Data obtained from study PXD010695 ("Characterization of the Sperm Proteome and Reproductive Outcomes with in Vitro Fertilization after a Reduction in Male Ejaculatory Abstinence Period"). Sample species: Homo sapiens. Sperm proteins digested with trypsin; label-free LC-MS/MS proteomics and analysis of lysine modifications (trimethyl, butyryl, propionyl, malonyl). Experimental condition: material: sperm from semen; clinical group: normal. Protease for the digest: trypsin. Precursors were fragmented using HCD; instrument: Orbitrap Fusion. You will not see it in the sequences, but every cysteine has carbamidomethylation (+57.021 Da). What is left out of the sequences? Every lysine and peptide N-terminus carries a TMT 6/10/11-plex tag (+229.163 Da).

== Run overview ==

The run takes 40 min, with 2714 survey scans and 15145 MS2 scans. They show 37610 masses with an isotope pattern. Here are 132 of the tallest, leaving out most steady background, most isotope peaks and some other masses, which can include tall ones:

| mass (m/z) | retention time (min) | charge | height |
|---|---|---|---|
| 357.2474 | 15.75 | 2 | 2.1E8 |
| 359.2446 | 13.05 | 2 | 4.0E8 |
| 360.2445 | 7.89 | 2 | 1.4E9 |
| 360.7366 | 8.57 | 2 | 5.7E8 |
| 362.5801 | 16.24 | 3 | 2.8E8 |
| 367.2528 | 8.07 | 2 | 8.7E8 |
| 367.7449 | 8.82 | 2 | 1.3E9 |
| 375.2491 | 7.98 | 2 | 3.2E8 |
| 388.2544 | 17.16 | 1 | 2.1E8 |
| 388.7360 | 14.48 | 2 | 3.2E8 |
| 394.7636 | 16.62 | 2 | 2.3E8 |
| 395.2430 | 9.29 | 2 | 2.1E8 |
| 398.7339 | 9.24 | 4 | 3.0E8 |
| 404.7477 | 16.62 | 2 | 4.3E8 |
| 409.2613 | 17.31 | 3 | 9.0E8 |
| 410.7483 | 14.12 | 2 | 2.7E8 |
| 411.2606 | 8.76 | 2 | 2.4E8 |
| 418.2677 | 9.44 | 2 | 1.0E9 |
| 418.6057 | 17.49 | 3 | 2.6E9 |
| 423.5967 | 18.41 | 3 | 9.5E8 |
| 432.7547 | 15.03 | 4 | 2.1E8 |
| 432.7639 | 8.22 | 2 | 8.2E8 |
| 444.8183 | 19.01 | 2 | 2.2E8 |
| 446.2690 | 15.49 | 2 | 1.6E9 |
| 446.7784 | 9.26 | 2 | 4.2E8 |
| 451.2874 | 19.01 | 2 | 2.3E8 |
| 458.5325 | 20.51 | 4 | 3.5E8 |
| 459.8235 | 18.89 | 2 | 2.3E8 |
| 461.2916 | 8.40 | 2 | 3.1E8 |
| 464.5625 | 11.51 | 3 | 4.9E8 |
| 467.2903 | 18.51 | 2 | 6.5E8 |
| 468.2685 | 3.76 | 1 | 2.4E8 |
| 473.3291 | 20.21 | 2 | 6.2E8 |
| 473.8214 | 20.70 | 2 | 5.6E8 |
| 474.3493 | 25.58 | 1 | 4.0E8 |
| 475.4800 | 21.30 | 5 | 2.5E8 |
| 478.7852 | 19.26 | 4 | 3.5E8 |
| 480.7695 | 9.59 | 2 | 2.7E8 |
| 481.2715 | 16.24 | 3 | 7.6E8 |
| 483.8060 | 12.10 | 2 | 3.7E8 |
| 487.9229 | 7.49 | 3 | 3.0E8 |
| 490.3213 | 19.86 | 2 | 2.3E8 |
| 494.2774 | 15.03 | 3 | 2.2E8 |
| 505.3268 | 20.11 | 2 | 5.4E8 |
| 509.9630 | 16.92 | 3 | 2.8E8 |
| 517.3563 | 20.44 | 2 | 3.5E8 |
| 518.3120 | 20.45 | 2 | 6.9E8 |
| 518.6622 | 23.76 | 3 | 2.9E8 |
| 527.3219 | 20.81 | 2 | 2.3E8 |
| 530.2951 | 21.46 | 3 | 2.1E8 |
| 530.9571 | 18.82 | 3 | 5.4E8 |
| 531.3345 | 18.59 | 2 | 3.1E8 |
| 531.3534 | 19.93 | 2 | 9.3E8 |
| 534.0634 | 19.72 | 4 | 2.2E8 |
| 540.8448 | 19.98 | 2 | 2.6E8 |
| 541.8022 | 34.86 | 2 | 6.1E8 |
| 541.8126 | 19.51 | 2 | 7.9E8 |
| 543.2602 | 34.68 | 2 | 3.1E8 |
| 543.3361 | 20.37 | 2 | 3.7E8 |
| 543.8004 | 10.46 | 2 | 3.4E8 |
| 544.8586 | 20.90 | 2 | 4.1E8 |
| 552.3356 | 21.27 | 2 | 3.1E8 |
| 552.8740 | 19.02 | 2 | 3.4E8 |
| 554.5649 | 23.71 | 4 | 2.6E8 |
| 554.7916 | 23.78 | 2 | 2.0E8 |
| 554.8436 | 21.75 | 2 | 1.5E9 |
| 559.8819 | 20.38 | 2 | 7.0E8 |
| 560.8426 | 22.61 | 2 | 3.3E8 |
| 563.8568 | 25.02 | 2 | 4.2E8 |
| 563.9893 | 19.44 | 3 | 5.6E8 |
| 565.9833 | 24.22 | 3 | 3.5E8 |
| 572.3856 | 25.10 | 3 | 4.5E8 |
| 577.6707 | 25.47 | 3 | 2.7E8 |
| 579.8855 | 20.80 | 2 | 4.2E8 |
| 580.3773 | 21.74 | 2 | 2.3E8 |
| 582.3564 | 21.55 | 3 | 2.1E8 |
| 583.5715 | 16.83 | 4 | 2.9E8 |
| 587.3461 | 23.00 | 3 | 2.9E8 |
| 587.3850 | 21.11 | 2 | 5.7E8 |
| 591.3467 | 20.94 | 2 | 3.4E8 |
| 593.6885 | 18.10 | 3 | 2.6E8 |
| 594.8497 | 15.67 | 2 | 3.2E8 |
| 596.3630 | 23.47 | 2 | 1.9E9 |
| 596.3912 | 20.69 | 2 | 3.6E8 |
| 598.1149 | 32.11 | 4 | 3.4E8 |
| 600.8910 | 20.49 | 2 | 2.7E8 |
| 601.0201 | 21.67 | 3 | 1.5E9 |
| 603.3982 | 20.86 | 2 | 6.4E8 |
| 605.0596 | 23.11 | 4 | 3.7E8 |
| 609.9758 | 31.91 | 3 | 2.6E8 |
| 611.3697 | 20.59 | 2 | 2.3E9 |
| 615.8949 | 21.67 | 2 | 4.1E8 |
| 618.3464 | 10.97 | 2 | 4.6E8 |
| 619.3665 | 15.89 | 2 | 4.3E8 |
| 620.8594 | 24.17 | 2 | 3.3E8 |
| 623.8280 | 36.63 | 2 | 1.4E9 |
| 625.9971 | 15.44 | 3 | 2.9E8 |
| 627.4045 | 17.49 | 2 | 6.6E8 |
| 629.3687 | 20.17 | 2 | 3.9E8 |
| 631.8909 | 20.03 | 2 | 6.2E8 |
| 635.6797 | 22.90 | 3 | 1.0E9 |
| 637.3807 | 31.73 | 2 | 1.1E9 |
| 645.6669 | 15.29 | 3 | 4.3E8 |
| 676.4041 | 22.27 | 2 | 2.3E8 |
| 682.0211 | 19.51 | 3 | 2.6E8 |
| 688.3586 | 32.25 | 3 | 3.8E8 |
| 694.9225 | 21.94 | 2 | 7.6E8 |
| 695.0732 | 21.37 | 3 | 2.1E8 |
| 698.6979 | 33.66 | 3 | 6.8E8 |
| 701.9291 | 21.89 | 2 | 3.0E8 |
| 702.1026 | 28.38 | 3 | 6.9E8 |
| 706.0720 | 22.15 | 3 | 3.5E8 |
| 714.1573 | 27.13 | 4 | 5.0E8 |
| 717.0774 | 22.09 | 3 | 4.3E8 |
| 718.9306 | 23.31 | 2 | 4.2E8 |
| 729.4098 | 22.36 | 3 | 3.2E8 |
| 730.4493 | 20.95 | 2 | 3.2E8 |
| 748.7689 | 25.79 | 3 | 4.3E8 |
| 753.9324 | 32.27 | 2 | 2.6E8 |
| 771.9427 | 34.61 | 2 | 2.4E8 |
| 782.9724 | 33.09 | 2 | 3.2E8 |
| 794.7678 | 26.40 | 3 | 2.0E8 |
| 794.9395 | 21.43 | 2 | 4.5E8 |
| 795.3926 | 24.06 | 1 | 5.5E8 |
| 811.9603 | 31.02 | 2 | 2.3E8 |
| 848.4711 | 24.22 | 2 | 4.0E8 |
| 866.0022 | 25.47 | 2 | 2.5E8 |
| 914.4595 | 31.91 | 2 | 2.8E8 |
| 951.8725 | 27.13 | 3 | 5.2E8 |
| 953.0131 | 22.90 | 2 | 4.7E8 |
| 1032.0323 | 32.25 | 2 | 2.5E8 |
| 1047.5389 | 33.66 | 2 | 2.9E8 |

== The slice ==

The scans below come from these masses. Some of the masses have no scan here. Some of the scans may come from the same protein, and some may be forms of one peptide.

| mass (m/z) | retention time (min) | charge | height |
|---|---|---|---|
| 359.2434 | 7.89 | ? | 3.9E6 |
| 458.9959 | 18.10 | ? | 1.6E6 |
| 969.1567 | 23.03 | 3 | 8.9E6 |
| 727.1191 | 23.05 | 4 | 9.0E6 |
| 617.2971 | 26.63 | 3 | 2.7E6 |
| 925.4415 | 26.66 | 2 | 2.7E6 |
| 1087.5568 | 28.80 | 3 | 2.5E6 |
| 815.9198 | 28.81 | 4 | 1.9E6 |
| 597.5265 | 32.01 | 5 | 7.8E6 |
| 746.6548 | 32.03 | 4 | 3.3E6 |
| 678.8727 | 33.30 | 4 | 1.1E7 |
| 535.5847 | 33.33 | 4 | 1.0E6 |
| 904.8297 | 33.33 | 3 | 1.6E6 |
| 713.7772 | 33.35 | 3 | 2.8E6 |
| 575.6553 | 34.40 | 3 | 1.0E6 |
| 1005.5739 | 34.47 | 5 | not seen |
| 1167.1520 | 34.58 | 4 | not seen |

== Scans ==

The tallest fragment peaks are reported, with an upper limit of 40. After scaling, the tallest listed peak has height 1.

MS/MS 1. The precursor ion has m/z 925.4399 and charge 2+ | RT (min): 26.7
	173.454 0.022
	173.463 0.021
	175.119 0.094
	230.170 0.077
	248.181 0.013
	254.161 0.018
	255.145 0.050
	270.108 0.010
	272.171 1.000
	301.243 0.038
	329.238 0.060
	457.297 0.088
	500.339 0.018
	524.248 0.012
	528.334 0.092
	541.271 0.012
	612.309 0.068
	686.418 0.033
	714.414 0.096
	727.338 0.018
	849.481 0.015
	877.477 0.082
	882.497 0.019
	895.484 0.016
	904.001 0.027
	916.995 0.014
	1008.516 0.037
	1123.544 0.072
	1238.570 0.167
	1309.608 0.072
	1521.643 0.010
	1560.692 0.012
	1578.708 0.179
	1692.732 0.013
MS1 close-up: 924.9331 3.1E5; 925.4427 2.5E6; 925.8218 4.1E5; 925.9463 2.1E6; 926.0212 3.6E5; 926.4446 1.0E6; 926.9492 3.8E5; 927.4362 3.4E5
Fragment assignments: 175.119 (y1); 272.171 (y2); 541.271 (y5); 612.309 (y6); 727.338 (y7); 1521.643 (y13); 329.238 (b1); 457.297 (b2); 528.334 (b3); 714.414 (b4); 877.477 (b5); 1008.516 (b6); 1123.544 (b7); 1238.570 (b8); 1309.608 (b9); 1578.708 (b12); 254.161 (y2-18); 255.145 (y2-17); 524.248 (y5-17); 1560.692 (b12-18); 301.243 (a1); 500.339 (a3); 686.418 (a4); 849.481 (a5); 270.108 (int. PGD); 230.170 (tag ion)
Best match: VQAWYMDDAPGDPR
Probability: 99%
Source protein: Acireductone dioxygenase (ADI1, Q9BV57)

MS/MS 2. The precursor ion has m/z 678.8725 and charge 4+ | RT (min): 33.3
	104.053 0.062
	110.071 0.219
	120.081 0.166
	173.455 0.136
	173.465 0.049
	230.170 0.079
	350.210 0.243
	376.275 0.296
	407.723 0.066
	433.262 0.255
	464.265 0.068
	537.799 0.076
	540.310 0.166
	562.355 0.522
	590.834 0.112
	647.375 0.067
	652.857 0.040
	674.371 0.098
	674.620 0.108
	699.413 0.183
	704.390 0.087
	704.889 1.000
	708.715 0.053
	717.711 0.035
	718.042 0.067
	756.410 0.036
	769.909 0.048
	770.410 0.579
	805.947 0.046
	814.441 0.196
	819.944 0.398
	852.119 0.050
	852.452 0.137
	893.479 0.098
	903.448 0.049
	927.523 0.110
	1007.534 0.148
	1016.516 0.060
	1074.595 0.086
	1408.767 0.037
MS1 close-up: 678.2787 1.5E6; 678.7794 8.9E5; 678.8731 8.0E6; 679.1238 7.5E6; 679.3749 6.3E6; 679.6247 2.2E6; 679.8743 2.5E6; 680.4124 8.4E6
Fragment assignments: 376.275 (y1); 562.355 (y2); 699.413 (y3); 350.210 (y3^2); 814.441 (y4); 407.723 (y4^2); 927.523 (y5); 464.265 (y5^2); 1074.595 (y6); 537.799 (y6^2); 652.857 (y8^2); 433.262 (b3^2); 540.310 (b5^2); 590.834 (b6^2); 647.375 (b7^2); 1408.767 (b8); 704.889 (b8^2); 770.410 (b9^2); 819.944 (b10^2); 893.479 (b11^2); 1007.534 (b13^2); 717.711 (b14^3); 674.371 (prec-18^4); 674.620 (prec-17^4); 104.053 (immonium M); 110.071 (immonium H); 120.081 (immonium F); 230.170 (tag ion); 718.042 (b14^3 isotope)
Best match: KYDVDTLDMVFLDHWK
Probability: 99%
Source protein: Catechol O-methyltransferase (COMT, P21964)

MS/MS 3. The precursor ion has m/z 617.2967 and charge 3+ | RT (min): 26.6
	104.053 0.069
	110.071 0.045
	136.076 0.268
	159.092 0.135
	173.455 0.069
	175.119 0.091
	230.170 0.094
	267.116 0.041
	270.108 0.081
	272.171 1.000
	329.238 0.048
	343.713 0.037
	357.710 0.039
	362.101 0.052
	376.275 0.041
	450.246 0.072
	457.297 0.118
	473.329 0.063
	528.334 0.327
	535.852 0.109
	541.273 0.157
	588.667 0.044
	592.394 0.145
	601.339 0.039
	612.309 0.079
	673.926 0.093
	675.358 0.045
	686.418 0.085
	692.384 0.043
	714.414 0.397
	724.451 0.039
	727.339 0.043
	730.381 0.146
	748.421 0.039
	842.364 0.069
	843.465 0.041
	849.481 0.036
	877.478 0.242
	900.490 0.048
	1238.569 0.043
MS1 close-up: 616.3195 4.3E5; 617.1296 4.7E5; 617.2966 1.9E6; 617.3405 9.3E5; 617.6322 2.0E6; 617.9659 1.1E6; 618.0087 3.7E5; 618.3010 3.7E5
Same neutral mass as scan 1, in a different charge state and at about the same time. The peaks in common include scan 1's b4, b5, b8, y1, y2, y5, y6 and y7.
Fragment assignments: 175.119 (y1); 272.171 (y2); 541.273 (y5); 612.309 (y6); 727.339 (y7); 842.364 (y8); 329.238 (b1); 457.297 (b2); 528.334 (b3); 714.414 (b4); 877.478 (b5); 1238.569 (b8); 686.418 (a4); 849.481 (a5); 270.108 (int. PGD); 362.101 (int. MDD); 104.053 (immonium M); 136.076 (immonium Y); 159.092 (immonium W); 230.170 (tag ion)
Best match: VQAWYMDDAPGDPR
Probability: 99%
Source protein: Acireductone dioxygenase (ADI1, Q9BV57)

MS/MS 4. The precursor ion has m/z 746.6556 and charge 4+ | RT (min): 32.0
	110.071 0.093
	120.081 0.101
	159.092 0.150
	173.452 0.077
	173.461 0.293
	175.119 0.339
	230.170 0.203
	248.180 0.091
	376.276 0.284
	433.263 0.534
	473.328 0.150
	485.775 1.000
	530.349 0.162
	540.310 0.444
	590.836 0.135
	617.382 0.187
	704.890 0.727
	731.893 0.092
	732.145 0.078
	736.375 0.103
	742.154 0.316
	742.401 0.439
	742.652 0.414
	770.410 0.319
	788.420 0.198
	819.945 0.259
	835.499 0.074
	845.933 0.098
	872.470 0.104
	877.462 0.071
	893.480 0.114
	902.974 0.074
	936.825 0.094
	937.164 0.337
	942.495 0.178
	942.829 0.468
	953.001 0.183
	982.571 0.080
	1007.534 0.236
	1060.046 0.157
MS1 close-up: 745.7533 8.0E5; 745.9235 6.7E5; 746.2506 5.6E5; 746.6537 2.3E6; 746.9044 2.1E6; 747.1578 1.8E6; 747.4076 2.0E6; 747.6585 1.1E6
Against scan 2, this peptide measures about 271.13 Da heavier. Shared peaks include scan 2's b3^2, b5^2, b6^2, b8^2, b9^2, b10^2, b11^2 and b13^2. Moved by the same mass, divided by the ion's charge: that scan's y3^2 to 485.775 (y5^2 here), y8^2 to 788.420 (y10^2 here).
Fragment assignments: 175.119 (y1); 485.775 (y5^2); 788.420 (y10^2); 845.933 (y11^2); 953.001 (y13^2); 1060.046 (y15^2); 433.263 (b3^2); 540.310 (b5^2); 590.836 (b6^2); 704.890 (b8^2); 770.410 (b9^2); 819.945 (b10^2); 893.480 (b11^2); 1007.534 (b13^2); 937.164 (b17^3); 742.154 (prec-18^4); 742.401 (prec-17^4); 110.071 (immonium H); 120.081 (immonium F); 159.092 (immonium W); 230.170 (tag ion); 742.652 (prec-17^4 isotope)
Best match: KYDVDTLDMVFLDHWKDR
Probability: 99%
Source protein: Catechol O-methyltransferase (COMT, P21964)

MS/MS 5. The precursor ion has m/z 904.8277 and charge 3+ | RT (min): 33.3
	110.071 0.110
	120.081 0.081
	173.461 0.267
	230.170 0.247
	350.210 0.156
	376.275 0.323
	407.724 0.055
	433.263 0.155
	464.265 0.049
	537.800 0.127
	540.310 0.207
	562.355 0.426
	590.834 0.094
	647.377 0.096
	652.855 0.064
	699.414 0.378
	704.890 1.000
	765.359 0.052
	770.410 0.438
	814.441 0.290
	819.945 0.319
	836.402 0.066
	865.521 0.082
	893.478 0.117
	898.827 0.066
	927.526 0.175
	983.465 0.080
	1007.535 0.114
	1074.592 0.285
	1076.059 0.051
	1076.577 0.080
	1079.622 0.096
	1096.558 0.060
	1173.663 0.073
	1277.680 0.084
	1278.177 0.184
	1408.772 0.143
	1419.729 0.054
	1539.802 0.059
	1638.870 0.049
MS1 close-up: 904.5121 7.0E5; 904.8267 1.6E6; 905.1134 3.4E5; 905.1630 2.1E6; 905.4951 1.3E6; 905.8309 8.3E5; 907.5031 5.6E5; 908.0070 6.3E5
Same neutral mass as scan 2, in a different charge state and at about the same time. The peaks in common include scan 2's y3^2, y4, y4^2, y5, y5^2, y6, y6^2 and y8^2.
Fragment assignments: 376.275 (y1); 562.355 (y2); 699.414 (y3); 350.210 (y3^2); 814.441 (y4); 407.724 (y4^2); 927.526 (y5); 464.265 (y5^2); 1074.592 (y6); 537.800 (y6^2); 1173.663 (y7); 652.855 (y8^2); 1419.729 (y9); 865.521 (b3); 433.263 (b3^2); 1079.622 (b5); 540.310 (b5^2); 590.834 (b6^2); 647.377 (b7^2); 1408.772 (b8); 704.890 (b8^2); 1539.802 (b9); 770.410 (b9^2); 1638.870 (b10); 819.945 (b10^2); 893.478 (b11^2); 1007.535 (b13^2); 1076.059 (b14^2); 898.827 (prec-18^3); 110.071 (immonium H); 120.081 (immonium F); 230.170 (tag ion)
Best match: KYDVDTLDMVFLDHWK
Probability: 99%
Source protein: Catechol O-methyltransferase (COMT, P21964)
Probable co-eluting peptide: EYQDAFLFNELKGETM[Oxidation]DTS/3 at m/z 904.78, with 765.359 (b4); 836.402 (b5); 983.465 (b6); 1096.558 (b7)

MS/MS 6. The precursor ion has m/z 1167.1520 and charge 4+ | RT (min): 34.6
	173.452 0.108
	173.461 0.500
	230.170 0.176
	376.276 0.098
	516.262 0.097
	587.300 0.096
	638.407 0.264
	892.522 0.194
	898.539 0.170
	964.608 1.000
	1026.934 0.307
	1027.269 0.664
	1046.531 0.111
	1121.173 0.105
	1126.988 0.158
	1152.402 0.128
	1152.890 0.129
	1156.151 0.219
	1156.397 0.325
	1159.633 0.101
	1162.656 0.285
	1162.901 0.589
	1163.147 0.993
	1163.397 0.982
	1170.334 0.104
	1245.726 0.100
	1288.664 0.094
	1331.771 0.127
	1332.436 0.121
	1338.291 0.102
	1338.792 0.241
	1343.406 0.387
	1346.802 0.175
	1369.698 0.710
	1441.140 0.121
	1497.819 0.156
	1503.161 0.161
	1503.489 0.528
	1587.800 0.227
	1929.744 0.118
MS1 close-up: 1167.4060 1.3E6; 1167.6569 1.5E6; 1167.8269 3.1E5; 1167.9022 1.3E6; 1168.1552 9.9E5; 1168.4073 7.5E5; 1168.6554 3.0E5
Fragment assignments: 376.276 (y1); 638.407 (y3); 964.608 (y12^2); 1121.173 (y15^2); 1346.802 (y19^2); 1026.934 (y22^3); 1441.140 (y35^3); 516.262 (b3); 587.300 (b4); 1046.531 (b9); 1288.664 (b11); 1587.800 (b14); 1369.698 (b24^2); 1343.406 (b33^3); 1338.291 (y19-17^2); 1162.656 (prec-18^4); 1162.901 (prec-17^4); 230.170 (tag ion); 1027.269 (y22^3 isotope); 1163.147 (prec-17^4 isotope); 1163.397 (prec-17^4 2nd isotope); 1338.792 (y19-17^2 isotope)
Best match: DGNASGTTLLEALDCILPPTRPTDKPLRLPLQDVYK
Probability: 90%
Source protein: Elongation factor 1-alpha 1 (EEF1A1, P68104) (or a close relative)

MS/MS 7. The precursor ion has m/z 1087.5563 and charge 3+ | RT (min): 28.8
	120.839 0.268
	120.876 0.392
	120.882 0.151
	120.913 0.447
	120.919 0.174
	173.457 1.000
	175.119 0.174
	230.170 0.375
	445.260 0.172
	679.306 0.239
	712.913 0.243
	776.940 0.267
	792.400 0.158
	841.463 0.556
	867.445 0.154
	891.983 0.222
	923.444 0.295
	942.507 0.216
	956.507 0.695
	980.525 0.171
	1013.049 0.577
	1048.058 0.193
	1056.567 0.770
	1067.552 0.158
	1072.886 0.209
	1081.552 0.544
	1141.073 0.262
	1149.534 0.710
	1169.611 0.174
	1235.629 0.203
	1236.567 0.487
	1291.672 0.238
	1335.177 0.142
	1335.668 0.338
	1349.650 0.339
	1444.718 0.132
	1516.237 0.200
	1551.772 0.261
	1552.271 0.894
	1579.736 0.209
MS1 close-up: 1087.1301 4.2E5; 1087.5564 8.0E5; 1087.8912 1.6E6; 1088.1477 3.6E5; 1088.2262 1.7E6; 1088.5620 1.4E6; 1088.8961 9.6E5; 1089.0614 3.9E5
Fragment assignments: 175.119 (y1); 792.400 (y7); 923.444 (y8); 1149.534 (y10); 1236.567 (y11); 1349.650 (y12); 1579.736 (y14); 1141.073 (y18^2); 445.260 (b3); 867.445 (b7); 980.525 (b8); 1067.552 (b9); 712.913 (b10^2); 776.940 (b11^2); 841.463 (b12^2); 891.983 (b13^2); 956.507 (b14^2); 1013.049 (b15^2); 1056.567 (b16^2); 1169.611 (b18^2); 1291.672 (b20^2); 1335.177 (b21^2); 1048.058 (b16-17^2); 1081.552 (prec-18^3); 230.170 (tag ion); 1335.668 (b21^2 isotope)
Best match: GSAFSTSISKQETELSPEMISSGSWR
Probability: 99%
Source protein: Phenylalanine--tRNA ligase alpha subunit (FARSA, Q9Y285)

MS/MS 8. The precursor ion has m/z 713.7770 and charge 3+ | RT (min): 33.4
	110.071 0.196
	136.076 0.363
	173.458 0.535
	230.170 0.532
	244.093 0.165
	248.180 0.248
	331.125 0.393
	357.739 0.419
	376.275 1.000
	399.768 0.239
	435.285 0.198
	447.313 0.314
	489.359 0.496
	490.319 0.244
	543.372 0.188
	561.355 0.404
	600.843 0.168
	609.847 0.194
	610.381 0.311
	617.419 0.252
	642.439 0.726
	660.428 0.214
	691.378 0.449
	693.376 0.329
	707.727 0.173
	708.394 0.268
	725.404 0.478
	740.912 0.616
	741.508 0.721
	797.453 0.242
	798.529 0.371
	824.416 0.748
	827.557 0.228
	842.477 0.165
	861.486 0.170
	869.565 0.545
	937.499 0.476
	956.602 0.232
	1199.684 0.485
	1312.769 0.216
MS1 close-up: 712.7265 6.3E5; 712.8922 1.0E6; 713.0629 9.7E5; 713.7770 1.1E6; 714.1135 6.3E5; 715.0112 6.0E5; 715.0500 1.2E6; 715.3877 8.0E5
Fragment assignments: 376.275 (y1); 489.359 (y2); 617.419 (y3); 357.739 (y4^2); 827.557 (y5); 543.372 (b3); 642.439 (b4); 741.508 (b5); 798.529 (b6); 869.565 (b7); 956.602 (b8); 1199.684 (b10); 1312.769 (b11); 331.125 (int. SQD); 230.170 (tag ion)
Best match: VTLVVGASQDIIPQLK
Probability: 99%
Source protein: Catechol O-methyltransferase (COMT, P21964)
Probable co-eluting peptide: TTGFGMIYDSLDYAK/3 at m/z 714.04, with 447.313 (y2); 610.381 (y3); 693.376 (b5); 725.404 (y4); 824.416 (b6); 937.499 (b7)

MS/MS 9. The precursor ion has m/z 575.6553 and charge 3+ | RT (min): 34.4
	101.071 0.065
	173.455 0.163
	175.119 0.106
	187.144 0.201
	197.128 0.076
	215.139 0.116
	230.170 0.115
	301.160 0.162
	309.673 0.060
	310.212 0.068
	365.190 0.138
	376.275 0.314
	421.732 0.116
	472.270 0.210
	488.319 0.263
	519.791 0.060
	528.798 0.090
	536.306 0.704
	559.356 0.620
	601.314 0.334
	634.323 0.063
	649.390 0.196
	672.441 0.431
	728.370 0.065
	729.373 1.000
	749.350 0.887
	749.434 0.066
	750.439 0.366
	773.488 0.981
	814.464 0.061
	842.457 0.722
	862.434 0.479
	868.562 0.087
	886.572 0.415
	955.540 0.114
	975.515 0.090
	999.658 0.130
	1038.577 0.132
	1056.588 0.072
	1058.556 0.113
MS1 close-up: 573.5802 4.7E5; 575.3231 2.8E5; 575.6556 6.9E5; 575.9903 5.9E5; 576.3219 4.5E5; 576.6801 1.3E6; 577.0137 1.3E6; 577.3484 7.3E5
Fragment assignments: 376.275 (y1); 536.306 (y2); 649.390 (y3); 750.439 (y4); 634.323 (b3); 749.350 (b4); 862.434 (b5); 975.515 (b6); 1058.556 (b7-18); 230.170 (tag ion)
Best match: SWMDIITICK
Probability: 99%
Source protein: Acireductone dioxygenase (ADI1, Q9BV57)

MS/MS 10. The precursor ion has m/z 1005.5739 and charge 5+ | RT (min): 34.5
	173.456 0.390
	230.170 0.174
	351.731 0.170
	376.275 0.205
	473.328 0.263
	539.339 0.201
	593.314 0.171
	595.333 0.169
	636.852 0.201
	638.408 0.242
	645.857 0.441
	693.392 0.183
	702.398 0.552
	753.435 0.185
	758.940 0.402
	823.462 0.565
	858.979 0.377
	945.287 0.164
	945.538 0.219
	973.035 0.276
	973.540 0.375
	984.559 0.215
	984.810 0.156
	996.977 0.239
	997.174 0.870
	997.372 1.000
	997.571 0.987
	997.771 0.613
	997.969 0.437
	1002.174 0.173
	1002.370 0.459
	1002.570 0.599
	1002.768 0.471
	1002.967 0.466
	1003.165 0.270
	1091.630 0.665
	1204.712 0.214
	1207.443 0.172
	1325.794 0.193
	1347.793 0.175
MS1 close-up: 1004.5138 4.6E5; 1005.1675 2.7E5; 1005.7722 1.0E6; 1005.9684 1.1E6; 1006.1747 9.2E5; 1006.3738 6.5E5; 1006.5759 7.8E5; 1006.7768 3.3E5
Fragment assignments: 376.275 (y1); 539.339 (y2); 638.408 (y3); 753.435 (y4); 1091.630 (y7); 1204.712 (y8); 351.731 (b2^2); 595.333 (b8^2); 645.857 (b9^2); 702.398 (b10^2); 758.940 (b11^2); 823.462 (b12^2); 858.979 (b13^2); 973.035 (b15^2); 636.852 (b9-18^2); 693.392 (b10-18^2); 1002.174 (prec-17^5); 230.170 (tag ion); 973.540 (b15^2 isotope); 1002.370 (prec-17^5 isotope); 1002.570 (prec-17^5 2nd isotope); 1002.768 (prec-17^5 3rd isotope)
Best match: KDGNASGTTLLEALDCILPPTRPTDKPLR[Deamidated]LPLQDVYK
Probability: 25%
Next best: KDGNASGTTLLEALDCILPPTR[Deamidated]PTDKPLRLPLQDVYK (prob. 10%)
Source protein: Elongation factor 1-alpha 1 (EEF1A1, P68104) (or a close relative), if the peptide is right

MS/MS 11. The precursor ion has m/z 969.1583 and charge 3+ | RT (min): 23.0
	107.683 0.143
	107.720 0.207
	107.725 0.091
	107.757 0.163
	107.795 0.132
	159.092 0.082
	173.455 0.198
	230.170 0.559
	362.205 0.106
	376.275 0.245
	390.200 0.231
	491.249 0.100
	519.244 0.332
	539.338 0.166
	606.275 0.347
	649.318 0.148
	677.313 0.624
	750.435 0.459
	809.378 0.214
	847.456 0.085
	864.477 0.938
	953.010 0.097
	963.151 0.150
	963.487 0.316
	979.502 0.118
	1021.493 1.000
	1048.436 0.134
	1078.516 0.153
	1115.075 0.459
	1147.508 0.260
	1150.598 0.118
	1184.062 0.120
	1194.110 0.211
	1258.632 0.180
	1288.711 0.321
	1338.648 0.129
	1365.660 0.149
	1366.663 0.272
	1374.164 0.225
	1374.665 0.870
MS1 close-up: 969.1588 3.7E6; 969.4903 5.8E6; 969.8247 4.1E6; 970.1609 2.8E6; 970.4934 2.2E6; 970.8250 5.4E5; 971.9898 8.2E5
Fragment assignments: 376.275 (y1); 539.338 (y2); 750.435 (y4); 864.477 (y5); 979.502 (y6); 1288.711 (y9); 1115.075 (y17^2); 1150.598 (y18^2); 1194.110 (y19^2); 1258.632 (y20^2); 390.200 (b1); 519.244 (b2); 606.275 (b3); 677.313 (b4); 1048.436 (b8); 1147.508 (b9); 809.378 (b12^2); 1021.493 (b16^2); 1078.516 (b17^2); 1184.062 (b19^2); 847.456 (y5-17); 362.205 (a1); 491.249 (a2); 649.318 (a4); 963.151 (prec-18^3); 963.487 (prec-17^3); 159.092 (immonium W); 230.170 (tag ion)
Best match: CESAPGCGVWQRPVIDNPNYK
Probability: 99%
Source protein: Calnexin (CANX, P27824)

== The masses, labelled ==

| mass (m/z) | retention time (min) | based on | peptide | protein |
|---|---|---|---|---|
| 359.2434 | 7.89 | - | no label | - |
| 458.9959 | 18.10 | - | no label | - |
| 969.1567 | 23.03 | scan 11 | CESAPGCGVWQRPVIDNPNYK | CANX |
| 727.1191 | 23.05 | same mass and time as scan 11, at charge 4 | CESAPGCGVWQRPVIDNPNYK | CANX |
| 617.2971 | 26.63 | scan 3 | VQAWYMDDAPGDPR | ADI1 |
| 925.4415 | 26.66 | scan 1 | VQAWYMDDAPGDPR | ADI1 |
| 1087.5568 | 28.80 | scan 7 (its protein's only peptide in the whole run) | GSAFSTSISKQETELSPEMISSGSWR | FARSA (rests on one peptide) |
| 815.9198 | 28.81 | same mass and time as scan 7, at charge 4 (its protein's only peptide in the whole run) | GSAFSTSISKQETELSPEMISSGSWR | FARSA (rests on one peptide) |
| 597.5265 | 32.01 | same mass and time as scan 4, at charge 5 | KYDVDTLDMVFLDHWKDR | COMT |
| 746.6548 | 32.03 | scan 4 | KYDVDTLDMVFLDHWKDR | COMT |
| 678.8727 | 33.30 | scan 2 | KYDVDTLDMVFLDHWK | COMT |
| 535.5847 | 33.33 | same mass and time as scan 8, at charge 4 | VTLVVGASQDIIPQLK | COMT |
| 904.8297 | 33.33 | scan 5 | KYDVDTLDMVFLDHWK | COMT |
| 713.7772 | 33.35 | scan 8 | VTLVVGASQDIIPQLK | COMT |
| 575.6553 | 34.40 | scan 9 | SWMDIITICK | ADI1 |
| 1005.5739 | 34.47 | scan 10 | KDGNASGTTLLEALDCILPPTRPTDKPLR[Deamidated]LPLQDVYK (only a guess) | EEF1A1 (or a close relative), if the peptide is right |
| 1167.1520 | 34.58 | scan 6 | DGNASGTTLLEALDCILPPTRPTDKPLRLPLQDVYK | EEF1A1 (or a close relative) |

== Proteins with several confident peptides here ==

- Scans 1, 3 and 9: 2 peptides of Acireductone dioxygenase (ADI1, Q9BV57). These scans cover residues 2-15 and 62-71 of its 179 residues.
- Scans 2, 4, 5 and 8: 3 peptides of Catechol O-methyltransferase (COMT, P21964). These scans cover residues 162-177 and 179-196 of its 271 residues.